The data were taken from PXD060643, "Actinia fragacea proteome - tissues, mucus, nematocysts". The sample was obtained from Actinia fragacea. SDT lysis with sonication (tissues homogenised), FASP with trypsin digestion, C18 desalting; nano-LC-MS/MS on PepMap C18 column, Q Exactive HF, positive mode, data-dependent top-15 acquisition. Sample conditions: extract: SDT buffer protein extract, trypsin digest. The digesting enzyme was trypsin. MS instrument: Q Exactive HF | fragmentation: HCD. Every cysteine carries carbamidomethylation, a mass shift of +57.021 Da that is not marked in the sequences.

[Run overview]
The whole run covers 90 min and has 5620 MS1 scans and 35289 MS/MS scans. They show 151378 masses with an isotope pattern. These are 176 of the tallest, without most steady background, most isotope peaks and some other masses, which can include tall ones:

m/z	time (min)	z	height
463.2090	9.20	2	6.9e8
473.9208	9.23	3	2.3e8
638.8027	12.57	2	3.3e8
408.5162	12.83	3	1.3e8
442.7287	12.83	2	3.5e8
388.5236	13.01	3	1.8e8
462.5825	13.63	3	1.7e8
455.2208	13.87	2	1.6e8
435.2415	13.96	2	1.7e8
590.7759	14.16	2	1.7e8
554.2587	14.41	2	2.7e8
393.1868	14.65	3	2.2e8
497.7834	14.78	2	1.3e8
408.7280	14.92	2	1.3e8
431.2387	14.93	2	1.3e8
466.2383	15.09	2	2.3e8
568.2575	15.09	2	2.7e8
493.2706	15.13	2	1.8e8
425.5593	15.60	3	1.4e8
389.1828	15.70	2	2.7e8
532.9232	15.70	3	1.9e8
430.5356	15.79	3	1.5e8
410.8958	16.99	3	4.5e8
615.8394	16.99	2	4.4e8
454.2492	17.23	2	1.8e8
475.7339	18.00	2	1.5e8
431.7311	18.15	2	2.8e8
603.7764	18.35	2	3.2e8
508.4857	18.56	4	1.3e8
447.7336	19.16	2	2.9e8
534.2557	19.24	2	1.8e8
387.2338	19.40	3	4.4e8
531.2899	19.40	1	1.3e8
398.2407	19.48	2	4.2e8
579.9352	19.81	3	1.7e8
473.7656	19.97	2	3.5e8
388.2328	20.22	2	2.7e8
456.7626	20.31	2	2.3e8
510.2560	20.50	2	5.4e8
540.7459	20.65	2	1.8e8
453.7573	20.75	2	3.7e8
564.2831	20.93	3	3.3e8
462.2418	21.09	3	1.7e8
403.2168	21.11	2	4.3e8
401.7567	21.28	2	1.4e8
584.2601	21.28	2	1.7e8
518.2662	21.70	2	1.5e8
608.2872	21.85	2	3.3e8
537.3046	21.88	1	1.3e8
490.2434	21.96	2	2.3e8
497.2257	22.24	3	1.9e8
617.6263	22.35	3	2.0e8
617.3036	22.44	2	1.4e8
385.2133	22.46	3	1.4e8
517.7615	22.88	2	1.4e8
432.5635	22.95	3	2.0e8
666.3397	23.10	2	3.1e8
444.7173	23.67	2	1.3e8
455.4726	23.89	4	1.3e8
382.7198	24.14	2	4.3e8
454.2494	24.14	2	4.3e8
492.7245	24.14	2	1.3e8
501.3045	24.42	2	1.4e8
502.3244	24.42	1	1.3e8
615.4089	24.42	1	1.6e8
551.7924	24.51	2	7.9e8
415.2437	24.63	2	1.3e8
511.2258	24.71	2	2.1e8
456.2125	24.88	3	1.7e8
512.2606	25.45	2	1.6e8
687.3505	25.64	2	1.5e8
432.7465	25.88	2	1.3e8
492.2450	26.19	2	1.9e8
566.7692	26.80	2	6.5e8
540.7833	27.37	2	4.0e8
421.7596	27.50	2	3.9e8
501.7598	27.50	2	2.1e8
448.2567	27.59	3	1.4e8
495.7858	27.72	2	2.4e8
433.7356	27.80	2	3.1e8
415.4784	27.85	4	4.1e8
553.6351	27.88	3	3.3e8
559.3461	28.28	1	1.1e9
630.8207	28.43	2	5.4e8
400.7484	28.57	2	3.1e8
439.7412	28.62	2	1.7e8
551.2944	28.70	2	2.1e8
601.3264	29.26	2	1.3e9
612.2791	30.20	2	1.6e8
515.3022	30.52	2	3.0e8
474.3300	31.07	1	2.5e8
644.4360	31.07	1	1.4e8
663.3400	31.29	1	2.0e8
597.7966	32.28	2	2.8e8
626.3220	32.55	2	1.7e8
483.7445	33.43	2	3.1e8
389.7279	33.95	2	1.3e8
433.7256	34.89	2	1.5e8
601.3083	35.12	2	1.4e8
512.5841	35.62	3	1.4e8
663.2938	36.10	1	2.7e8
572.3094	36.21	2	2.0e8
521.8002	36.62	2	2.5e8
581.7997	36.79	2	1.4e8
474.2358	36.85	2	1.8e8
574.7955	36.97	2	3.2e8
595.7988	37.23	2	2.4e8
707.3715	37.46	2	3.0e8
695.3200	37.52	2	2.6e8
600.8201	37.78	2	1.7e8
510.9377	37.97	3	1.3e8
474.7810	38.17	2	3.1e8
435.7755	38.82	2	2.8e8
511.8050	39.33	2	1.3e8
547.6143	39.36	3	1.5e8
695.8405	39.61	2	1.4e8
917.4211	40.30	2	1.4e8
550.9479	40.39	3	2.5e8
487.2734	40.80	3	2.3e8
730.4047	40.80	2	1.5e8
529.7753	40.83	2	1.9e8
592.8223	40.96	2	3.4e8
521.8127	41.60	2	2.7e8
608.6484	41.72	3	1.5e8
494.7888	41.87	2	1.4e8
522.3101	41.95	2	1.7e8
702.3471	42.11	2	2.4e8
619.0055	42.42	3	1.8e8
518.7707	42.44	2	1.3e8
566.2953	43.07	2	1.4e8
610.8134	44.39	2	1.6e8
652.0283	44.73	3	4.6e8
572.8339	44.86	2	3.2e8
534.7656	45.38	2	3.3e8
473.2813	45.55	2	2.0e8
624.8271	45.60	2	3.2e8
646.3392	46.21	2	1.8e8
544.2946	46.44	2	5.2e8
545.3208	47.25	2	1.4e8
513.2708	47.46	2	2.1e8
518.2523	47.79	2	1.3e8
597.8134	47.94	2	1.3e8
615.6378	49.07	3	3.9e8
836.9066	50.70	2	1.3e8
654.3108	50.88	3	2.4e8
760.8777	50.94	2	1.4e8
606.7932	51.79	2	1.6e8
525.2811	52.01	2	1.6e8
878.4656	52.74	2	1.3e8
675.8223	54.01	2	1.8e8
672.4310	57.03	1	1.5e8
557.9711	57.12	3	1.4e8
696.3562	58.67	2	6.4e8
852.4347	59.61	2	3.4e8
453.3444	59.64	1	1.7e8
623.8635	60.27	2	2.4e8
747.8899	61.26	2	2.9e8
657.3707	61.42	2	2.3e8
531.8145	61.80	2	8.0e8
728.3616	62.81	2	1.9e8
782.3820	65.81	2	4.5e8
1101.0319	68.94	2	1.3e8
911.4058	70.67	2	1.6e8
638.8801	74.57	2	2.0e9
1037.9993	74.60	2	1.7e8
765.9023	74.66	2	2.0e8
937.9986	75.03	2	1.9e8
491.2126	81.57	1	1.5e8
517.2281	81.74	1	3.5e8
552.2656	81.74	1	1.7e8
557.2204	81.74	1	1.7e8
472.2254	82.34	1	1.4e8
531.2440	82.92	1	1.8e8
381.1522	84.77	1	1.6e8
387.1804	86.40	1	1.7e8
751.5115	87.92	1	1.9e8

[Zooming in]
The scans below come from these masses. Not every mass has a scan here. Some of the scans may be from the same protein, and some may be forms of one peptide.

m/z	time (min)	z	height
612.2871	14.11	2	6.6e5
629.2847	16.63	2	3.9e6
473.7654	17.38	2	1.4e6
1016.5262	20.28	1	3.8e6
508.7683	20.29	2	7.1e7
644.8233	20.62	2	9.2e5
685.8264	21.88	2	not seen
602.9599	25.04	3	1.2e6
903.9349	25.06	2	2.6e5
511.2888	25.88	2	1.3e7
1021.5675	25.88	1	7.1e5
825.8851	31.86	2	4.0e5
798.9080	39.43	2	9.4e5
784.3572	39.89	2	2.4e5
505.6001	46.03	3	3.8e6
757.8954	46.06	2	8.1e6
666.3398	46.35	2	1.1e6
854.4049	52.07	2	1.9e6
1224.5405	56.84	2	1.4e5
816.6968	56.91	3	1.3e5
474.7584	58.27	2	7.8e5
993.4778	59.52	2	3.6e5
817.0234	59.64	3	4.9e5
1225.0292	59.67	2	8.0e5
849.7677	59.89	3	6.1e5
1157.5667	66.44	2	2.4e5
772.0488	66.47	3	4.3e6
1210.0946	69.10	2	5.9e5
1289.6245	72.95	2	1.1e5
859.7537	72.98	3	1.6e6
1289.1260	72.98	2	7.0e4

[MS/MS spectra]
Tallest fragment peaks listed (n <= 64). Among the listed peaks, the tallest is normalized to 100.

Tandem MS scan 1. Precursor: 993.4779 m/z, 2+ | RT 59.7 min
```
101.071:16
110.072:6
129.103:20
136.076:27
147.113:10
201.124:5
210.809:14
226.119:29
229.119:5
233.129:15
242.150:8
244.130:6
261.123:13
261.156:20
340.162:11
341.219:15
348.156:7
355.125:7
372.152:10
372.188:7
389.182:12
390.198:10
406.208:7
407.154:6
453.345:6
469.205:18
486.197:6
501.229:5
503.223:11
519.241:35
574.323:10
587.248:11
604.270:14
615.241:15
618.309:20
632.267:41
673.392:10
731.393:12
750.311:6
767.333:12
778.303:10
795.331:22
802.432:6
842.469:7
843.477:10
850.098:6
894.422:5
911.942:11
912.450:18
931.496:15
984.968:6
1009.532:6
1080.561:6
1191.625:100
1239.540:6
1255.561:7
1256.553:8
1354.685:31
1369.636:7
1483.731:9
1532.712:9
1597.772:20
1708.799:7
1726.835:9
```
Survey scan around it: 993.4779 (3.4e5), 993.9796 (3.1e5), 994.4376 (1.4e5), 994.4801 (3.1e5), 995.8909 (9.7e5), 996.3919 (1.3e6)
Ion assignments:
mz,ion
147.113,y1 +K
261.156,y2 +N
390.198,y3 +E
519.241,y4 +E
618.309,y5 +V
731.393,y6 +L
1191.625,y10
1354.685,y11 +Y
1483.731,y12 +E
1597.772,y13 +N
911.942,y15++ +PQ
261.123,b2 +YP
389.182,b3 +Q
503.223,b4 +N
632.267,b5 +E
795.331,b6 +Y
1255.561,b10
129.103,y1-H2O
244.130,y2-NH3
372.188,y3-H2O
501.229,y4-H2O
372.152,b3-NH3
486.197,b4-NH3
615.241,b5-NH3
778.303,b6-NH3
233.129,a2
604.270,a5
767.333,a6
984.968,precursor-NH3++
201.124,int. SL
226.119,int. PQ
229.119,int. VE
340.162,int. PQN
348.156,int. PYS
407.154,int. NEY
469.205,int. PQNE
574.323,int. PYSLL
673.392,int. PYSLLV
101.071,immonium Q
136.076,immonium Y
912.450,y15++ M+1
1256.553,b10 M+1
Proposed peptide: YPQNEYPYSLLVEENK
Est. probability: 99%
Protein: Uncharacterized protein YMR196W-like isoform X1 (LOC116293963, A0A6P8HXD4, Actinia tenebrosa)

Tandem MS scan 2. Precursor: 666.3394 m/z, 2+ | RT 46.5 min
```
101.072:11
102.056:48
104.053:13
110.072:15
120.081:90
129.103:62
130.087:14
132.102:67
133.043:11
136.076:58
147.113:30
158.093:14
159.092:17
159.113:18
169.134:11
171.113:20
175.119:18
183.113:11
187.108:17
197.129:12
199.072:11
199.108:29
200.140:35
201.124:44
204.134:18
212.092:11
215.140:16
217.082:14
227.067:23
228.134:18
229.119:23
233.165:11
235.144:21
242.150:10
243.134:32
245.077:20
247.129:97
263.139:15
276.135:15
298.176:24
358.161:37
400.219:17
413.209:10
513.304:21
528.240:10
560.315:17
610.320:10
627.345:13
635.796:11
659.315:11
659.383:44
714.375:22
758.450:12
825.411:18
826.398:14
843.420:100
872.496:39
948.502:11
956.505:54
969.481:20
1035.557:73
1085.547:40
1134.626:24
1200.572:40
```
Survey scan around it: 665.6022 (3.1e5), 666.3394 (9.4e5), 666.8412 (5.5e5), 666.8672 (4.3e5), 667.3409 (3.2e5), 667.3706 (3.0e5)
Ion assignments:
mz,ion
132.102,y1 +L
247.129,y2 +D
200.140,b2 +KA
400.219,b4 +AE
513.304,b5 +L
627.345,b6 +N
714.375,b7 +S
843.420,b8 +E
956.505,b9 +L
1085.547,b10 +E
1200.572,b11 +D
229.119,y2-H2O
358.161,y3-H2O
183.113,b2-NH3
610.320,b6-NH3
825.411,b8-H2O
826.398,b8-NH3
413.209,b8-H2O++
102.056,immonium E
Proposed peptide: KAAELNSELEDL
Est. probability: 99%
Protein: Myosin heavy chain, striated muscle-like isoform X1 (LOC116299520, A0A6P8IE54, Actinia tenebrosa)

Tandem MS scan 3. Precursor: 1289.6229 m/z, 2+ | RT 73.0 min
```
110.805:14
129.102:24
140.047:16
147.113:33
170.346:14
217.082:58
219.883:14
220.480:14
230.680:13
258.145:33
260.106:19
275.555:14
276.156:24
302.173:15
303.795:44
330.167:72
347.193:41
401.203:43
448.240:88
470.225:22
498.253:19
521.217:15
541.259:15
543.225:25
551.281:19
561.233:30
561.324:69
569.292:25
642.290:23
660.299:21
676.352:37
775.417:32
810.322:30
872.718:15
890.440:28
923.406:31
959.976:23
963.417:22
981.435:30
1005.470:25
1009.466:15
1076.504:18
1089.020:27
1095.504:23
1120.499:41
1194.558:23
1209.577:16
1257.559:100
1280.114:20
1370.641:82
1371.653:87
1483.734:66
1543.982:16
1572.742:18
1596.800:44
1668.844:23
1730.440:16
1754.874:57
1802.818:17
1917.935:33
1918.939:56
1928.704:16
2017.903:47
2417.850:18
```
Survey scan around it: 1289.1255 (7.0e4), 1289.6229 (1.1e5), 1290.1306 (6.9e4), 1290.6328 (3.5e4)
Ion assignments:
mz,ion
147.113,y1 +K
276.156,y2 +E
347.193,y3 +A
448.240,y4 +T
561.324,y5 +I
676.352,y6 +D
775.417,y7 +V
890.440,y8 +D
1005.470,y9 +D
1120.499,y10 +D
1257.559,y11 +H
1370.641,y12 +L
1483.734,y13 +I
1596.800,y14 +L
1754.874,y16 +SA
1917.935,y17 +Y
1089.020,y19++ +CV
217.082,b2 +SE
330.167,b3 +L
401.203,b4 +A
561.233,b5 +C
660.299,b6 +V
981.435,b9 +YSA
1802.818,b16
129.102,y1-H2O
258.145,y2-H2O
543.225,b5-H2O
642.290,b6-H2O
963.417,b9-H2O
1076.504,b10-H2O
302.173,a3
1280.114,precursor-H2O++
260.106,int. CV
1371.653,y12 M+1
1918.939,y17 M+1
Proposed peptide: SELACVYSALILHDDDVDITAEK with an M+1 precursor
Est. probability: 99%
Protein: Large ribosomal subunit protein P1 (LOC116286508, A0A6P8H8Z8, Actinia tenebrosa)

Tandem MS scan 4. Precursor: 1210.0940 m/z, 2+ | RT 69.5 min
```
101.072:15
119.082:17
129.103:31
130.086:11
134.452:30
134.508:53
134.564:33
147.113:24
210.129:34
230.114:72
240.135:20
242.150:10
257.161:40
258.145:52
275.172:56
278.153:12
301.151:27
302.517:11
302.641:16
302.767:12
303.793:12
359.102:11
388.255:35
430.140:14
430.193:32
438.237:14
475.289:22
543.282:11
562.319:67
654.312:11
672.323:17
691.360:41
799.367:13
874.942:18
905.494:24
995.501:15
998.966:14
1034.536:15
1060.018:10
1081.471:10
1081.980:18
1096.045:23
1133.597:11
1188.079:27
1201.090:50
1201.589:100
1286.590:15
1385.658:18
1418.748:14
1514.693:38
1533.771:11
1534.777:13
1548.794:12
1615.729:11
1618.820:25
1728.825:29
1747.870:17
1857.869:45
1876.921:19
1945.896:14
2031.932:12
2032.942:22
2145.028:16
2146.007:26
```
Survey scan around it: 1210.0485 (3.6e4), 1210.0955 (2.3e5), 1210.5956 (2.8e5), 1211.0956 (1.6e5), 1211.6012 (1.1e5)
Ion assignments: -
Proposed peptide: no confident match

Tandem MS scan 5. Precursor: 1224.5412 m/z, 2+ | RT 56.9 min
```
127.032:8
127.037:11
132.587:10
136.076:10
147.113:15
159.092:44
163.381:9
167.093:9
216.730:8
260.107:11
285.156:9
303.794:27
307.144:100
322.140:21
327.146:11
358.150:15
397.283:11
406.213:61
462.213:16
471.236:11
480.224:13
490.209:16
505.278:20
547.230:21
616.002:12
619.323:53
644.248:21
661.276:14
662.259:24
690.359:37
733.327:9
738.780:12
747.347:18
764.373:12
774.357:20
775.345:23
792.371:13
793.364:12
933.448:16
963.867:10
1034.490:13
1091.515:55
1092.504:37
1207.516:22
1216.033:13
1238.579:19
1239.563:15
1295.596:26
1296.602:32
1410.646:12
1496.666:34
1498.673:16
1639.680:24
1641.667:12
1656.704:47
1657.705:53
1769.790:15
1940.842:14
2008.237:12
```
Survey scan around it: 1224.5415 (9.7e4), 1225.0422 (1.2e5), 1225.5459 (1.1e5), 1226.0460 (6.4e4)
Ion assignments:
mz,ion
147.113,y1 +K
307.144,y2 +C
406.213,y3 +V
505.278,y4 +V
619.323,y5 +N
690.359,y6 +A
933.448,y8 +NE
1034.490,y9 +T
1091.515,y10 +G
1238.579,y11 +F
1295.596,y12 +G
1496.666,y14 +SN
1656.704,y15 +C
1769.790,y16 +I
1940.842,y18 +GN
322.140,b3 +YGT
792.371,b7
1639.680,y15-NH3
490.209,b4-H2O
547.230,b5-H2O
661.276,b6-H2O
662.259,b6-NH3
774.357,b7-H2O
775.345,b7-NH3
764.373,a7
1216.033,precursor-NH3++
260.107,int. VC
285.156,int. GNI
358.150,int. WGN
471.236,int. WGNI
136.076,immonium Y
159.092,immonium W
1296.602,y12 M+1
1657.705,y15 M+1
Proposed peptide: YGTWGNICSNGFGTNEANVVCK
Est. probability: 99%
Protein: Deleted in malignant brain tumors 1 protein-like isoform X1 (LOC116301326, A0A6P8IHM4, Actinia tenebrosa)

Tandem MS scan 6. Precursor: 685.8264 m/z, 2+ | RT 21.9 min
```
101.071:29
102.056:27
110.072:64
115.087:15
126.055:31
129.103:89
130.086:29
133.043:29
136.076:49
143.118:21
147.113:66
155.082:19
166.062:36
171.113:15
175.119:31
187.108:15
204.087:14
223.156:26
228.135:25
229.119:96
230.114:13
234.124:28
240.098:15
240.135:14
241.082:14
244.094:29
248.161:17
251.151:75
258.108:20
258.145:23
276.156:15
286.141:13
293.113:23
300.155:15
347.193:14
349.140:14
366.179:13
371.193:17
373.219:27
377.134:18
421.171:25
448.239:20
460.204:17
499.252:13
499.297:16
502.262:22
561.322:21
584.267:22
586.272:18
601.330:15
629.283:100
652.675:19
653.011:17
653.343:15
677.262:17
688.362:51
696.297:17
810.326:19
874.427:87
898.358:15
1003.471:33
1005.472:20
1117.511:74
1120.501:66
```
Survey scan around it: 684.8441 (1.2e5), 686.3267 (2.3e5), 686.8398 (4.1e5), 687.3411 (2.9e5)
Ion assignments:
mz,ion
147.113,y1 +K
276.156,y2 +E
347.193,y3 +A
448.239,y4 +T
561.322,y5 +I
1005.472,y9
1120.501,y10 +D
629.283,y11++ +H
251.151,b2 +LH
366.179,b3 +D
810.326,b7
129.103,y1-H2O
130.086,y1-NH3
258.145,y2-H2O
223.156,a2
102.056,immonium E
110.072,immonium H
Proposed peptide: LHDDDVDITAEK
Est. probability: 99%
Protein: Large ribosomal subunit protein P1 (LOC116286508, A0A6P8H8Z8, Actinia tenebrosa)

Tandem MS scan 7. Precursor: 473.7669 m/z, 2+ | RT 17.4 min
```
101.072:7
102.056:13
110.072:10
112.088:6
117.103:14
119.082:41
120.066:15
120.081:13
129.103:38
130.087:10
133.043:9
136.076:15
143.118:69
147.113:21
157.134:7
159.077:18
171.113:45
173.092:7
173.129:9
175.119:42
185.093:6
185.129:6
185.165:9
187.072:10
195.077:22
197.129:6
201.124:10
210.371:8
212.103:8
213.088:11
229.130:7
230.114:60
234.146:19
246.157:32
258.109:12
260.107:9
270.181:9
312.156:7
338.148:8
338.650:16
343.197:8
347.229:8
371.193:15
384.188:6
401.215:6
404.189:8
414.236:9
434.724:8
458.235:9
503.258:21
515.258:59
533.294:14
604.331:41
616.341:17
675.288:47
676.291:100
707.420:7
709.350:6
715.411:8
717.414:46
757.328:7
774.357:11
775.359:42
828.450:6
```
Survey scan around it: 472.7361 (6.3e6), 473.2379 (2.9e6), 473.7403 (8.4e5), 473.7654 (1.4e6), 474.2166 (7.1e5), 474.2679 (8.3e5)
Ion assignments:
mz,ion
147.113,y1 +K
234.146,y2 +S
347.229,y3 +I
533.294,y5 +GE
604.331,y6 +A
717.414,y7 +I
230.114,b2 +TQ
343.197,b3 +I
414.236,b4 +A
129.103,y1-H2O
130.087,y1-NH3
828.450,y8-NH3
212.103,b2-H2O
213.088,b2-NH3
258.109,int. AGE
371.193,int. IAGE
101.072,immonium Q
102.056,immonium E
Proposed peptide: TQIAGEISK
Est. probability: 99%
Protein: CDK5 regulatory subunit-associated protein 3-like (LOC116293494, A0A6P8HP18, Actinia tenebrosa)

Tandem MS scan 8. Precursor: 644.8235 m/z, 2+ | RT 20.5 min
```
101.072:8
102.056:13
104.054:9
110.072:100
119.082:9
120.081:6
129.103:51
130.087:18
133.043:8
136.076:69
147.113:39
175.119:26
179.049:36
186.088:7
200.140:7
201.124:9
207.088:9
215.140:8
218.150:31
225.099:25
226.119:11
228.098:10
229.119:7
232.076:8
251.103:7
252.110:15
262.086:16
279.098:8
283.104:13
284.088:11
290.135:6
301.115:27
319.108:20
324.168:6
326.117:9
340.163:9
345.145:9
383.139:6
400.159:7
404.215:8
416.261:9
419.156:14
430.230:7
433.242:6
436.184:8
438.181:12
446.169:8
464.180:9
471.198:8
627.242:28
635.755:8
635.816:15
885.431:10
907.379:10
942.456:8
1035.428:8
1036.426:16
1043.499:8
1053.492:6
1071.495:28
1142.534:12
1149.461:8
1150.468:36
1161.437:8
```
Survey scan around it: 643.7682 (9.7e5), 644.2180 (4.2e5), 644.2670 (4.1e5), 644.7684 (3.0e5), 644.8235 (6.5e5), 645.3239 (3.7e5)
Ion assignments:
mz,ion
147.113,y1 +K
218.150,y2 +A
404.215,y4 +GE
885.431,b7
942.456,b8 +G
1071.495,b9 +E
1142.534,b10 +A
129.103,y1-H2O
130.087,y1-NH3
200.140,y2-H2O
201.124,y2-NH3
1053.492,b9-H2O
102.056,a1
215.140,a2
1043.499,a9
635.816,precursor-H2O++
Proposed peptide: ELERDLEGEAK
Est. probability: 80%
Alternative assignments: something else, 20%
Protein: Myosin heavy chain, striated muscle-like isoform X1 (LOC116299520, A0A6P8IE54, Actinia tenebrosa), if the peptide is right

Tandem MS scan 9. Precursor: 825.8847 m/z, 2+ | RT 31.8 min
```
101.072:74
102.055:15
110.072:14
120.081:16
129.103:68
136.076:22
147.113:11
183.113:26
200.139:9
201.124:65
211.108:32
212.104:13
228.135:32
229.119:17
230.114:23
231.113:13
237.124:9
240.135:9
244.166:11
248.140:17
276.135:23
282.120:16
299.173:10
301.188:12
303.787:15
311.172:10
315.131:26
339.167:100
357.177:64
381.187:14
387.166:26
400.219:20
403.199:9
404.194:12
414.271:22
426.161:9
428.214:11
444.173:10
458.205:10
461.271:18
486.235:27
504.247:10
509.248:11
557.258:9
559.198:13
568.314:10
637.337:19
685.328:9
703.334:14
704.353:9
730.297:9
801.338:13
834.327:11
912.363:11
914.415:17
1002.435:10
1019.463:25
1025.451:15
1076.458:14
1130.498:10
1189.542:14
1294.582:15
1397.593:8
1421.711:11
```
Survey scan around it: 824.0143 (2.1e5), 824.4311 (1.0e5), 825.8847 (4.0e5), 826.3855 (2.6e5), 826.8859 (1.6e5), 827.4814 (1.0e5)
Ion assignments:
mz,ion
461.271,y4
704.353,y6 +DQ
1019.463,y9 +ADE
1294.582,y11 +FQ
229.119,b2 +EV
357.177,b3 +Q
504.247,b4 +F
703.334,b6 +QA
1002.435,y9-NH3
1130.498,y10-NH3
211.108,b2-H2O
339.167,b3-H2O
486.235,b4-H2O
685.328,b6-H2O
801.338,b7-NH3
102.055,a1
201.124,a2
315.131,int. QAD
404.194,int. QFQ
444.173,int. QADE
101.072,immonium Q
120.081,immonium F
Proposed peptide: EVQFQADEDQKNLS
Est. probability: 99%
Protein: Myosin heavy chain, striated muscle-like isoform X1 (LOC116299520, A0A6P8IE54, Actinia tenebrosa)

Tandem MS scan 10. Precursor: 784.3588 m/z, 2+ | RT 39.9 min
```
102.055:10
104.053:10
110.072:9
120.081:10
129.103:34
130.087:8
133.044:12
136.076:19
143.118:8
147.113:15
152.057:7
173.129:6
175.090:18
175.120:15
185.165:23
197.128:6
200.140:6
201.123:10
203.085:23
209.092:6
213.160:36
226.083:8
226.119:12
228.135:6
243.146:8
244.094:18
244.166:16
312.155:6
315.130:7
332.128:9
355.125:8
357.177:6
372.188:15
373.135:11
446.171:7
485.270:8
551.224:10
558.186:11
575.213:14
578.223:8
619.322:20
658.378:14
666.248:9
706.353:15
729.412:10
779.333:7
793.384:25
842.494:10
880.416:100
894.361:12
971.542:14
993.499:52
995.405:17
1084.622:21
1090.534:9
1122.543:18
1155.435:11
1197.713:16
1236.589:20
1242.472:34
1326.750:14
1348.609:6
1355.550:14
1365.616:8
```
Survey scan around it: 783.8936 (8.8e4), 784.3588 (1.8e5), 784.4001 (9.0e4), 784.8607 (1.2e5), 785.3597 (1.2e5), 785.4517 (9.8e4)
Ion assignments:
mz,ion
175.120,y1 +R
619.322,y5
706.353,y6 +S
793.384,y7 +S
880.416,y8 +S
993.499,y9 +I
1122.543,y10 +E
1236.589,y11 +N
203.085,b2 +MA
332.128,b3 +E
446.171,b4 +N
575.213,b5 +E
1348.609,y12-NH3
558.186,b5-NH3
175.090,a2
315.130,int. AEN
355.125,int. ENE-H2O
357.177,int. NEI
373.135,int. ENE
102.055,immonium E
104.053,immonium M
120.081,immonium F
Proposed peptide: MAENEISSSPFAER
Est. probability: 99%
Protein: Uncharacterized protein YMR196W-like isoform X1 (LOC116293963, A0A6P8HXD4, Actinia tenebrosa)

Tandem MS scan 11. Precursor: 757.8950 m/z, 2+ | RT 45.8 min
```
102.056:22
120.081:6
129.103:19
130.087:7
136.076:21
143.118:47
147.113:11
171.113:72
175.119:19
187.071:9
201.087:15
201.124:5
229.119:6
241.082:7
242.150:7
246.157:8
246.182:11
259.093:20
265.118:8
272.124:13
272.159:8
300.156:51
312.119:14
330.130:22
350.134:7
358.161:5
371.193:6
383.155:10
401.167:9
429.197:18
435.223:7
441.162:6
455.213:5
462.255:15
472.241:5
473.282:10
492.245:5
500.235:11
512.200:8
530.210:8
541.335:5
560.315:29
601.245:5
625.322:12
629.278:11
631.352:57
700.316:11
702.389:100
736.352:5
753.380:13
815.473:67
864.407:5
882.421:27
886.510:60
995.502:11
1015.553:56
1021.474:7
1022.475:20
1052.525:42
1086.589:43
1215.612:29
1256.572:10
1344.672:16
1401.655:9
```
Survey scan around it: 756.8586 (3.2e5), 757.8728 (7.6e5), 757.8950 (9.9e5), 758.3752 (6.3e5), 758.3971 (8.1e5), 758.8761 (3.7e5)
Ion assignments:
mz,ion
175.119,y1 +R
246.157,y2 +A
473.282,y4 +NL
560.315,y5 +S
631.352,y6 +A
702.389,y7 +A
815.473,y8 +L
886.510,y9 +A
1015.553,y10 +E
1086.589,y11 +A
1344.672,y13 +EE
171.113,b2 +AV
300.156,b3 +E
429.197,b4 +E
500.235,b5 +A
629.278,b6 +E
700.316,b7 +A
143.118,a2
272.159,a3
472.241,a5
201.087,int. EA
201.124,int. VE-CO
229.119,int. VE
241.082,int. EE-H2O
259.093,int. EE
272.124,int. AEA
312.119,int. EEA-H2O
330.130,int. EEA
358.161,int. VEE
401.167,int. EAEA
102.056,immonium E
Proposed peptide: AVEEAEALAASNLAR
Est. probability: 99%
Protein: Myosin heavy chain, striated muscle-like isoform X1 (LOC116299520, A0A6P8IE54, Actinia tenebrosa)

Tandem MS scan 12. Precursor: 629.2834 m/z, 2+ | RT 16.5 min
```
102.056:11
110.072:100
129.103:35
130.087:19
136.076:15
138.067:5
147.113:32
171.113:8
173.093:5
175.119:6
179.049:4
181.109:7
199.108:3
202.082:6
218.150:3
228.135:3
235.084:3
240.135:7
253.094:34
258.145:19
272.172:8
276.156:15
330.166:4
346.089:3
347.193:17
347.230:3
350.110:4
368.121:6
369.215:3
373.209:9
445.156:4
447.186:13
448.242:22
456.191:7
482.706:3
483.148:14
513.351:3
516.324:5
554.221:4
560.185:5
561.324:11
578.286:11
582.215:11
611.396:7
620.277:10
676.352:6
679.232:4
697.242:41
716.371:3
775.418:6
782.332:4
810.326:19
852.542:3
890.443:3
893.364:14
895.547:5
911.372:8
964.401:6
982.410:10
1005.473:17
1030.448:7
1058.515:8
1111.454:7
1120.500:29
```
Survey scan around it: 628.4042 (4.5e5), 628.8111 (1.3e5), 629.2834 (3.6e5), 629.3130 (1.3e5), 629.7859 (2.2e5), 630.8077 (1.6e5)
Relative to scan 6, the neutral mass is about 113.09 Da lighter. Recurring here: scan 6's y1, y2, y3, y4, y5, y9 and y10. Shifted by that mass: scan 6's b3 to 253.094 (b2 here), b7 to 697.242 (b6 here).
Ion assignments:
mz,ion
147.113,y1 +K
276.156,y2 +E
347.193,y3 +A
448.242,y4 +T
561.324,y5 +I
676.352,y6 +D
775.418,y7 +V
890.443,y8 +D
1005.473,y9 +D
1120.500,y10 +D
253.094,b2 +HD
368.121,b3 +D
483.148,b4 +D
582.215,b5 +V
697.242,b6 +D
810.326,b7 +I
911.372,b8 +T
456.191,b8++
982.410,b9 +A
1111.454,b10 +E
129.103,y1-H2O
130.087,y1-NH3
258.145,y2-H2O
330.166,y3-NH3
235.084,b2-H2O
350.110,b3-H2O
679.232,b6-H2O
893.364,b8-H2O
447.186,b8-H2O++
964.401,b9-H2O
482.706,b9-H2O++
554.221,a5
782.332,a7
620.277,precursor-H2O++
173.093,int. TA
346.089,int. DDD
445.156,int. DDDV
102.056,immonium E
110.072,immonium H
Proposed peptide: HDDDVDITAEK
Est. probability: 99%
Protein: Large ribosomal subunit protein P1 (LOC116286508, A0A6P8H8Z8, Actinia tenebrosa)

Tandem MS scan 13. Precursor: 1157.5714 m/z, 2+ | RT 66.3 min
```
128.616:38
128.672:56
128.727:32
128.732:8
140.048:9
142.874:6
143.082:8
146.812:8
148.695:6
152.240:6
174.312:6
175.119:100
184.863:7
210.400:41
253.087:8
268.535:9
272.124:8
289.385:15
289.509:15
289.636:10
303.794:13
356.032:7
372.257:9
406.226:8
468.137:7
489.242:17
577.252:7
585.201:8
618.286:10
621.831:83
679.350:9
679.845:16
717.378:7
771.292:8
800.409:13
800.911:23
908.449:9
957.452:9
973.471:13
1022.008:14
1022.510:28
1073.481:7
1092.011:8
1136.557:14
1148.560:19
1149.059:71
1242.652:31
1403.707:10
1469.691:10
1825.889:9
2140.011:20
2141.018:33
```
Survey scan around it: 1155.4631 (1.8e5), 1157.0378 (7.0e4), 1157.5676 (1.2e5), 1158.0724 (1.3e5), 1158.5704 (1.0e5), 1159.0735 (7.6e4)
Ion assignments:
mz,ion
175.119,y1 +R
489.242,y4 +QAD
618.286,y5 +E
973.471,y8 +NQL
1242.652,y10 +LR
621.831,y10++
679.350,y11++ +D
800.409,y13++ +LE
908.449,y15++ +SE
1022.008,y17++ +LN
143.082,b2 +AA
272.124,b3 +E
957.452,b9
1825.889,b16
2140.011,b19 +QAD
1469.691,y12-NH3
1148.560,precursor-H2O++
1149.059,precursor-NH3++
800.911,y13++ M+1
1022.510,y17++ M+1
2141.018,b19 M+1
Proposed peptide: AAELNSELEDLRNQLEQADR
Est. probability: 99%
Protein: Myosin heavy chain, striated muscle-like isoform X1 (LOC116299520, A0A6P8IE54, Actinia tenebrosa)

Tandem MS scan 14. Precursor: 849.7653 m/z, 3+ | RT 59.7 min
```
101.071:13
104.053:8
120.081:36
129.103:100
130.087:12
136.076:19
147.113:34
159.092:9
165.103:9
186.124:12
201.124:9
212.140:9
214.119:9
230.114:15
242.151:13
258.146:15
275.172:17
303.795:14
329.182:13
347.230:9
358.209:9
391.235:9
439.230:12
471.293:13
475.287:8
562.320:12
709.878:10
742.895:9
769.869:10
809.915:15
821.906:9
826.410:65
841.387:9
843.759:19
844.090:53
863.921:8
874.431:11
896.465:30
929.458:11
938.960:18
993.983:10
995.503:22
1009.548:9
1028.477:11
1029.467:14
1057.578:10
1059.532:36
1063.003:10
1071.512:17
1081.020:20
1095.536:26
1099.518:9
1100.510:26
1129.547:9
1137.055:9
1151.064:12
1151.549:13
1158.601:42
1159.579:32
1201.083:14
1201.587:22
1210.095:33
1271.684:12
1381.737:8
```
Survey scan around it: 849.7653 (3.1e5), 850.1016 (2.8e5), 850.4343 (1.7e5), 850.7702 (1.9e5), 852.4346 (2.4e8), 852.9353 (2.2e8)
Ion assignments: -
Proposed peptide: unidentified

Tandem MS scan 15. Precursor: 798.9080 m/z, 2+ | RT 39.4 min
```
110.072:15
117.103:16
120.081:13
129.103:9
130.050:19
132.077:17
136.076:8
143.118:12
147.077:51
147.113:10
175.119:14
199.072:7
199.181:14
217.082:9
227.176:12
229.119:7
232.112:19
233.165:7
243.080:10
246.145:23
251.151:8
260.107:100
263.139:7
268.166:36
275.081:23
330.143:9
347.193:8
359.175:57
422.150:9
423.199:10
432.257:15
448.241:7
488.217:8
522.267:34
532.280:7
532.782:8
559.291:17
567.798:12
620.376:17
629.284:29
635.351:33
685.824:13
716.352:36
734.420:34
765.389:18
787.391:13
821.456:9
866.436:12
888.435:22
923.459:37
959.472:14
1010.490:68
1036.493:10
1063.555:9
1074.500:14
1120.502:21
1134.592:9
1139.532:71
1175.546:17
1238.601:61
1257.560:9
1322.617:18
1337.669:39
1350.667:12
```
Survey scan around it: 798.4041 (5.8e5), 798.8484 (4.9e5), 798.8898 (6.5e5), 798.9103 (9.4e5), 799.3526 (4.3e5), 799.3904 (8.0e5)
Against scan 6, this peptide measures about 226.16 Da heavier. Recurring here: that scan's y1, y3, y4, y10 and y11++. Shifted by that mass: scan 6's b7 to 1036.493 (b9 here).
Ion assignments:
mz,ion
147.113,y1 +K
347.193,y3 +AE
448.241,y4 +T
1120.502,y10
1257.560,y11 +H
629.284,y11++
685.824,y12++ +L
227.176,b2 +LI
1036.493,b9
129.103,y1-H2O
199.181,a2
110.072,immonium H
Proposed peptide: LILHDDDVDITAEK
Est. probability: 85%
Alternative assignments: something else, 15%
Protein: Large ribosomal subunit protein P1 (LOC116286508, A0A6P8H8Z8, Actinia tenebrosa)

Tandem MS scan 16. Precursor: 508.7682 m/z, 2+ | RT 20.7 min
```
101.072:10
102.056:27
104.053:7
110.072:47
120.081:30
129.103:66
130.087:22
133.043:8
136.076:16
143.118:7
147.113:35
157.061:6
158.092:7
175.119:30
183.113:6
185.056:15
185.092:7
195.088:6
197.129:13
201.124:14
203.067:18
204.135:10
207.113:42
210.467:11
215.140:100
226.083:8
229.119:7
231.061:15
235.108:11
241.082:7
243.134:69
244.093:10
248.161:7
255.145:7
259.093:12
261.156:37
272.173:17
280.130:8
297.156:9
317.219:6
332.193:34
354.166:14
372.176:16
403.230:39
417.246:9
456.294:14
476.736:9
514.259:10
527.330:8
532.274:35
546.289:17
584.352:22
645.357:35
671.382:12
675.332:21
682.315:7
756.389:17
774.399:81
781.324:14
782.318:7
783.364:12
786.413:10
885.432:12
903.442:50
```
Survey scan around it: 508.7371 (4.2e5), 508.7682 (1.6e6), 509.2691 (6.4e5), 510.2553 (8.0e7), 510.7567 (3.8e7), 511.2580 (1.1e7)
Ion assignments:
mz,ion
147.113,y1 +K
204.135,y2 +G
261.156,y3 +G
332.193,y4 +A
403.230,y5 +A
532.274,y6 +E
645.357,y7 +L
774.399,y8 +E
903.442,y9 +E
243.134,b2 +IE
372.176,b3 +E
129.103,y1-H2O
130.087,y1-NH3
514.259,y6-H2O
885.432,y9-H2O
354.166,b3-H2O
215.140,a2
241.082,int. EE-H2O
259.093,int. EE
102.056,immonium E
Proposed peptide: IEELEAAGGK
Est. probability: 99%
Protein: Myosin heavy chain, striated muscle-like isoform X1 (LOC116299520, A0A6P8IE54, Actinia tenebrosa)

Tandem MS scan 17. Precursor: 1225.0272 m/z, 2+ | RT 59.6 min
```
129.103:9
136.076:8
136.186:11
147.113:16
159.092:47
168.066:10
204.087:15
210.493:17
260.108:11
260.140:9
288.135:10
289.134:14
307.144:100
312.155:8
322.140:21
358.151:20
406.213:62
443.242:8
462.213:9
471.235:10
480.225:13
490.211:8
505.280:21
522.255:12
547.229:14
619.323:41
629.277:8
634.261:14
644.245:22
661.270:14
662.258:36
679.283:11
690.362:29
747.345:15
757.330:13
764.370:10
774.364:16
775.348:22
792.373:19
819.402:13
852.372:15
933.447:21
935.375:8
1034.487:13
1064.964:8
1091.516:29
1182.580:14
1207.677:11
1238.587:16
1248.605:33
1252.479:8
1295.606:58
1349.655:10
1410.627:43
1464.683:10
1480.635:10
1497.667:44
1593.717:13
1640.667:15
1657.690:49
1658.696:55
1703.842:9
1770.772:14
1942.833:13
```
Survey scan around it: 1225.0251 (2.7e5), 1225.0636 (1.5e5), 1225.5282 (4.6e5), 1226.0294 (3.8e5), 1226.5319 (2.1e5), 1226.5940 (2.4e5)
Against scan 5, this peptide measures about 0.97 Da heavier. Shared peaks include scan 5's y4, y5, y6, y8, y9, y10, y11 and y12. Moved by the same mass: scan 5's y14 to 1497.667, y15 to 1657.690, y16 to 1770.772.
Ion assignments:
mz,ion
147.113,y1 +K
307.144,y2 +C
406.213,y3 +V
505.280,y4 +V
619.323,y5 +N
690.362,y6 +A
819.402,y7 +E
933.447,y8 +N
1034.487,y9 +T
1091.516,y10 +G
1238.587,y11 +F
1295.606,y12 +G
1410.627,y13 +N(deam)
1497.667,y14 +S
1657.690,y15 +C
1770.772,y16 +I
322.140,b3 +YGT
679.283,b6 +WGN
792.373,b7 +I
129.103,y1-H2O
289.134,y2-H2O
1480.635,y14-NH3
1640.667,y15-NH3
490.211,b4-H2O
547.229,b5-H2O
661.270,b6-H2O
662.258,b6-NH3
774.364,b7-H2O
775.348,b7-NH3
935.375,b8-NH3
764.370,a7
260.108,int. VC
260.140,int. TW-CO
288.135,int. TW
358.151,int. WGN
471.235,int. WGNI
136.076,immonium Y
159.092,immonium W
1658.696,y15 M+1
Proposed peptide: YGTWGNICSN(deam)GFGTNEANVVCK
Est. probability: 90%
Protein: Deleted in malignant brain tumors 1 protein-like isoform X1 (LOC116301326, A0A6P8IHM4, Actinia tenebrosa)

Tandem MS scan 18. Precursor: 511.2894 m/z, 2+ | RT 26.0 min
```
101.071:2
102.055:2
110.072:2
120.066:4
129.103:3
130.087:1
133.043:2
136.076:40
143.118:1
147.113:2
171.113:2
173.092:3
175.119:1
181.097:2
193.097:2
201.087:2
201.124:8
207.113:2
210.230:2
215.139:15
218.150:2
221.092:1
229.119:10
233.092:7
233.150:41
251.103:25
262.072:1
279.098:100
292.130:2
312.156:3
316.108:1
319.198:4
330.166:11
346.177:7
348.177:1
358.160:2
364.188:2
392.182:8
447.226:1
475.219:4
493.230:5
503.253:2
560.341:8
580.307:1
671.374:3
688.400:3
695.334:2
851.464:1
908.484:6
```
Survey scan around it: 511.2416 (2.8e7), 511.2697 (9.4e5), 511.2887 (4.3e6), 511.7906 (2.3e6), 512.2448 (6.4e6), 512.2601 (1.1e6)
Ion assignments:
mz,ion
147.113,y1 +K
218.150,y2 +A
319.198,y3 +T
560.341,y6 +GAI
688.400,y7 +Q
851.464,y8 +Y
908.484,y9 +G
171.113,b2 +LG
129.103,y1-H2O
130.087,y1-NH3
201.124,y2-NH3
671.374,y7-NH3
143.118,a2
101.071,immonium Q
136.076,immonium Y
Proposed peptide: LGYQGAITAK
Est. probability: 98%
Protein: Deleted in malignant brain tumors 1 protein-like isoform X1 (LOC116301326, A0A6P8IHM4, Actinia tenebrosa)

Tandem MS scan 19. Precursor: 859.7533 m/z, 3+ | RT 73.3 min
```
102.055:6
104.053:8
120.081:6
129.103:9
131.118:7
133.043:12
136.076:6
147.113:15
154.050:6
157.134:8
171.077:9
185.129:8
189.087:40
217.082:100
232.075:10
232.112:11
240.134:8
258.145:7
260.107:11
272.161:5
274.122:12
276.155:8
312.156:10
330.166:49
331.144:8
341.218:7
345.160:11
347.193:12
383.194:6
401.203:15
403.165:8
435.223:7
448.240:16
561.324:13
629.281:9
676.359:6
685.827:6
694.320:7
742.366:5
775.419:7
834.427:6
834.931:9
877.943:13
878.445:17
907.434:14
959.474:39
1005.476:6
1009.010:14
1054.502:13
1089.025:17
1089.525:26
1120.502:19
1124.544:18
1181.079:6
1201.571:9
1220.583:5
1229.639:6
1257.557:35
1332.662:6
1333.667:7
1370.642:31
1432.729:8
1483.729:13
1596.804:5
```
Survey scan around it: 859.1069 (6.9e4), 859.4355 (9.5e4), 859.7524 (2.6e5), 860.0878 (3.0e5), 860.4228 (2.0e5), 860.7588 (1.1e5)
Against scan 15, the neutral mass is about 980.44 Da heavier. Shared peaks include that scan's y1, y3, y4, y10, y11, y11++ and y12++.
Ion assignments:
mz,ion
147.113,y1 +K
276.155,y2 +E
347.193,y3 +A
448.240,y4 +T
561.324,y5 +I
775.419,y7 +VD
1005.476,y9 +DD
1120.502,y10 +D
1257.557,y11 +H
629.281,y11++
1370.642,y12 +L
685.827,y12++
1483.729,y13 +I
742.366,y13++
1596.804,y14 +L
834.427,y15++ +A
877.943,y16++ +S
959.474,y17++ +Y
1009.010,y18++ +V
1089.025,y19++ +C
1124.544,y20++ +A
1181.079,y21++ +L
217.082,b2 +SE
330.166,b3 +L
401.203,b4 +A
129.103,y1-H2O
258.145,y2-H2O
272.161,y5-H2O++
312.156,b3-H2O
383.194,b4-H2O
189.087,a2
157.134,int. LA-CO
185.129,int. LA
232.075,int. AC
232.112,int. CV-CO
260.107,int. CV
331.144,int. ACV
345.160,int. LAC
435.223,int. YSAL
102.055,immonium E
133.043,immonium C(cam)
136.076,immonium Y
834.931,y15++ M+1
878.445,y16++ M+1
1089.525,y19++ M+1
Proposed peptide: SELACVYSALILHDDDVDITAEK
Est. probability: 99%
Protein: Large ribosomal subunit protein P1 (LOC116286508, A0A6P8H8Z8, Actinia tenebrosa)

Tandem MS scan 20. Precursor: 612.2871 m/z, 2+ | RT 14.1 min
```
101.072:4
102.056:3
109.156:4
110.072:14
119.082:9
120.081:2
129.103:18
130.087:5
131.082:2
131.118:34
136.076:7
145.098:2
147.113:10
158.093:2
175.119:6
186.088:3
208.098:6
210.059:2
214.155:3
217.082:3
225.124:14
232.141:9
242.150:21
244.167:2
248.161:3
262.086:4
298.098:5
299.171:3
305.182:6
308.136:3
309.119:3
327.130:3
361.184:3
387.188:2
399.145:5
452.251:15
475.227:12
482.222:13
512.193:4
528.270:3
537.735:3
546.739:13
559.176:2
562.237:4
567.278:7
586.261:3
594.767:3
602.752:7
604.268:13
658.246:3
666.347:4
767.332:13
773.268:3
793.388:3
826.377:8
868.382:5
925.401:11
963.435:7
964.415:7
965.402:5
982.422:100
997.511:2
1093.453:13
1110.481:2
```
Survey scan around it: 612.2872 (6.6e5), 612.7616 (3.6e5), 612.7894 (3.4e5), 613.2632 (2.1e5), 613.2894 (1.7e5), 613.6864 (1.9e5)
Ion assignments:
mz,ion
175.119,y1 +R
232.141,y2 +G
361.184,y3 +E
475.227,y4 +N
604.268,y5 +E
767.332,y6 +Y
868.382,y7 +T
925.401,y8 +G
982.422,y9 +G
1110.481,y10 +Q
242.150,b2 +LQ
299.171,b3 +G
158.093,y1-NH3
586.261,y5-H2O
964.415,y9-H2O
965.402,y9-NH3
1093.453,y10-NH3
546.739,y10-H2O++
225.124,b2-NH3
214.155,a2
186.088,int. QG
101.072,immonium Q
102.056,immonium E
136.076,immonium Y
Proposed peptide: LQGGTYENEGR
Est. probability: 99%
Protein: Deleted in malignant brain tumors 1 protein-like isoform X1 (LOC116301326, A0A6P8IHM4, Actinia tenebrosa)

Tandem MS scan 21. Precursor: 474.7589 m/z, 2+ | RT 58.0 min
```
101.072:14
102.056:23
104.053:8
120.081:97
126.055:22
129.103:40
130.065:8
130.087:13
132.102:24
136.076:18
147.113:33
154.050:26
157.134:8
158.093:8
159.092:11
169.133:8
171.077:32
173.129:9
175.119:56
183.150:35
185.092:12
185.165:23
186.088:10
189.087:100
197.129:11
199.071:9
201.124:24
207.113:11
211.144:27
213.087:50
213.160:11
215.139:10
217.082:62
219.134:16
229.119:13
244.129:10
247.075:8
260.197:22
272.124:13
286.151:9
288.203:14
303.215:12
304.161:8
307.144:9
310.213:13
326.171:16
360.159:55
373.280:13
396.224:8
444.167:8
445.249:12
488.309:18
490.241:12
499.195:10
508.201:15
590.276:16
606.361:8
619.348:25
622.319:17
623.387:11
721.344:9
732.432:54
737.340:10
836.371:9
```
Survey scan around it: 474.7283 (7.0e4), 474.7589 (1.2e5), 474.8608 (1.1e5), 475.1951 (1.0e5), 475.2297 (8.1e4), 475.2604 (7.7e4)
Ion assignments:
mz,ion
147.113,y1 +K
260.197,y2 +L
373.280,y3 +L
488.309,y4 +D
619.348,y5 +M
732.432,y6 +L
217.082,b2 +SE
129.103,y1-H2O
130.087,y1-NH3
199.071,b2-H2O
189.087,a2
360.159,int. LMD
102.056,immonium E
104.053,immonium M
Proposed peptide: SELMDLLK
Est. probability: 99%
Protein: CDK5 regulatory subunit-associated protein 3-like (LOC116293494, A0A6P8HP18, Actinia tenebrosa)

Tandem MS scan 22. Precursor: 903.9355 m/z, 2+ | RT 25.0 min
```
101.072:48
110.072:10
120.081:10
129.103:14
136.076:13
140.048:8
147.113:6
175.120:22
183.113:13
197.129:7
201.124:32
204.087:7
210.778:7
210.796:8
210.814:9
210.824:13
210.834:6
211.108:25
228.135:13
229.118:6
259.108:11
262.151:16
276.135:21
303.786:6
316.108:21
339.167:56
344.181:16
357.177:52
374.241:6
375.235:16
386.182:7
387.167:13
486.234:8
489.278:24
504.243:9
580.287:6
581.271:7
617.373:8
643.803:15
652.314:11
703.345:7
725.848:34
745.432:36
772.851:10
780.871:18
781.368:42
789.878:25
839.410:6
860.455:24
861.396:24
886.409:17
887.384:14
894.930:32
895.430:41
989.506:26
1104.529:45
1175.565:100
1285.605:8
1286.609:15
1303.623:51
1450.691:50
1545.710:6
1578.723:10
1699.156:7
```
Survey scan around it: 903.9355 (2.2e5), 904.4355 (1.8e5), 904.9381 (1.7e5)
Compared with scan 9, the neutral mass is about 156.10 Da heavier. Recurring here: that scan's b2, b3, b4 and b6. Shifted by that mass: scan 9's y4 to 617.373 (y5 here), y6 to 860.455 (y7 here), y9 to 1175.565 (y10 here), y11 to 1450.691 (y12 here).
Ion assignments:
mz,ion
175.120,y1 +R
262.151,y2 +S
375.235,y3 +L
489.278,y4 +N
617.373,y5 +K
745.432,y6 +Q
860.455,y7 +D
989.506,y8 +E
1104.529,y9 +D
1175.565,y10 +A
1303.623,y11 +Q
652.314,y11++
1450.691,y12 +F
725.848,y12++
789.878,y13++ +Q
839.410,y14++ +V
229.118,b2 +EV
357.177,b3 +Q
504.243,b4 +F
703.345,b6 +QA
1545.710,b13
1285.605,y11-H2O
1286.609,y11-NH3
643.803,y11-NH3++
780.871,y13-H2O++
781.368,y13-NH3++
211.108,b2-H2O
339.167,b3-H2O
486.234,b4-H2O
201.124,a2
894.930,precursor-H2O++
895.430,precursor-NH3++
228.135,int. VQ
276.135,int. QF
101.072,immonium Q
120.081,immonium F
Proposed peptide: EVQFQADEDQKNLSR
Est. probability: 99%
Protein: Myosin heavy chain, striated muscle-like isoform X1 (LOC116299520, A0A6P8IE54, Actinia tenebrosa)

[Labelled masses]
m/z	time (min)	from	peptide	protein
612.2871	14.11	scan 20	LQGGTYENEGR	Deleted in malignant brain tumors 1 protein-like isoform X1 (A0A6P8IHM4)
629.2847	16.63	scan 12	HDDDVDITAEK	Large ribosomal subunit protein P1 (A0A6P8H8Z8)
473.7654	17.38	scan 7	TQIAGEISK	CDK5 regulatory subunit-associated protein 3-like (A0A6P8HP18)
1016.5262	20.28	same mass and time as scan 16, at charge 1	IEELEAAGGK	Myosin heavy chain, striated muscle-like isoform X1 (A0A6P8IE54)
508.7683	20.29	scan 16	IEELEAAGGK	Myosin heavy chain, striated muscle-like isoform X1 (A0A6P8IE54)
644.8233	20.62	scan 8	ELERDLEGEAK (uncertain)	Myosin heavy chain, striated muscle-like isoform X1 (A0A6P8IE54), if the peptide is right
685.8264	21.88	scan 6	LHDDDVDITAEK	Large ribosomal subunit protein P1 (A0A6P8H8Z8)
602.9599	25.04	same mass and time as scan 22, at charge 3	EVQFQADEDQKNLSR	Myosin heavy chain, striated muscle-like isoform X1 (A0A6P8IE54)
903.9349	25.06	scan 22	EVQFQADEDQKNLSR	Myosin heavy chain, striated muscle-like isoform X1 (A0A6P8IE54)
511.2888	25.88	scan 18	LGYQGAITAK	Deleted in malignant brain tumors 1 protein-like isoform X1 (A0A6P8IHM4)
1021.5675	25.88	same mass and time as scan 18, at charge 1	LGYQGAITAK	Deleted in malignant brain tumors 1 protein-like isoform X1 (A0A6P8IHM4)
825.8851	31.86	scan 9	EVQFQADEDQKNLS	Myosin heavy chain, striated muscle-like isoform X1 (A0A6P8IE54)
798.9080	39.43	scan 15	LILHDDDVDITAEK	Large ribosomal subunit protein P1 (A0A6P8H8Z8)
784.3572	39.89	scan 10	MAENEISSSPFAER	Uncharacterized protein YMR196W-like isoform X1 (A0A6P8HXD4)
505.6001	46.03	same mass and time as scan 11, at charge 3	AVEEAEALAASNLAR	Myosin heavy chain, striated muscle-like isoform X1 (A0A6P8IE54)
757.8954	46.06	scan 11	AVEEAEALAASNLAR	Myosin heavy chain, striated muscle-like isoform X1 (A0A6P8IE54)
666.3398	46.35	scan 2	KAAELNSELEDL	Myosin heavy chain, striated muscle-like isoform X1 (A0A6P8IE54)
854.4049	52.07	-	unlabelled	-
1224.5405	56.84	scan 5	YGTWGNICSNGFGTNEANVVCK	Deleted in malignant brain tumors 1 protein-like isoform X1 (A0A6P8IHM4)
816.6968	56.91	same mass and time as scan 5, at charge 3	YGTWGNICSNGFGTNEANVVCK	Deleted in malignant brain tumors 1 protein-like isoform X1 (A0A6P8IHM4)
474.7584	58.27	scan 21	SELMDLLK	CDK5 regulatory subunit-associated protein 3-like (A0A6P8HP18)
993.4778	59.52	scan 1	YPQNEYPYSLLVEENK	Uncharacterized protein YMR196W-like isoform X1 (A0A6P8HXD4)
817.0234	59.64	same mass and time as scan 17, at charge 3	YGTWGNICSN(deam)GFGTNEANVVCK	Deleted in malignant brain tumors 1 protein-like isoform X1 (A0A6P8IHM4)
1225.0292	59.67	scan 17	YGTWGNICSN(deam)GFGTNEANVVCK	Deleted in malignant brain tumors 1 protein-like isoform X1 (A0A6P8IHM4)
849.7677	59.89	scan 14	unlabelled	-
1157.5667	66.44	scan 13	AAELNSELEDLRNQLEQADR	Myosin heavy chain, striated muscle-like isoform X1 (A0A6P8IE54)
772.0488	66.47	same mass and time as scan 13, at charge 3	AAELNSELEDLRNQLEQADR	Myosin heavy chain, striated muscle-like isoform X1 (A0A6P8IE54)
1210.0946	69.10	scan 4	unlabelled	-
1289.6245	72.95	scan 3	SELACVYSALILHDDDVDITAEK with an M+1 precursor	Large ribosomal subunit protein P1 (A0A6P8H8Z8)
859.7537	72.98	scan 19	SELACVYSALILHDDDVDITAEK	Large ribosomal subunit protein P1 (A0A6P8H8Z8)
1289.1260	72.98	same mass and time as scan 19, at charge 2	SELACVYSALILHDDDVDITAEK	Large ribosomal subunit protein P1 (A0A6P8H8Z8)

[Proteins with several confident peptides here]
- Scans 1 and 10: 2 peptides of Uncharacterized protein YMR196W-like isoform X1 (LOC116293963, A0A6P8HXD4, Actinia tenebrosa). These scans cover residues 174-189 and 371-384 of its 941 residues.
- Scans 2, 9, 11, 13, 16 and 22: 6 peptides of Myosin heavy chain, striated muscle-like isoform X1 (LOC116299520, A0A6P8IE54, Actinia tenebrosa). These scans cover residues 1667-1687, 1787-1796, 1839-1853 and 1871-1885 of its 1948 residues. Scan 8 may belong here too.
- Scans 3, 6, 12, 15 and 19: 4 peptides of Large ribosomal subunit protein P1 (LOC116286508, A0A6P8H8Z8, Actinia tenebrosa). These scans cover residues 5-27 of its 111 residues.
- Scans 5, 17, 18 and 20: 3 peptides of Deleted in malignant brain tumors 1 protein-like isoform X1 (LOC116301326, A0A6P8IHM4, Actinia tenebrosa). These scans cover residues 239-249, 254-275 and 277-286 of its 355 residues.
- Scans 7 and 21: 2 peptides of CDK5 regulatory subunit-associated protein 3-like (LOC116293494, A0A6P8HP18, Actinia tenebrosa). These scans cover residues 184-191 and 518-526 of its 542 residues.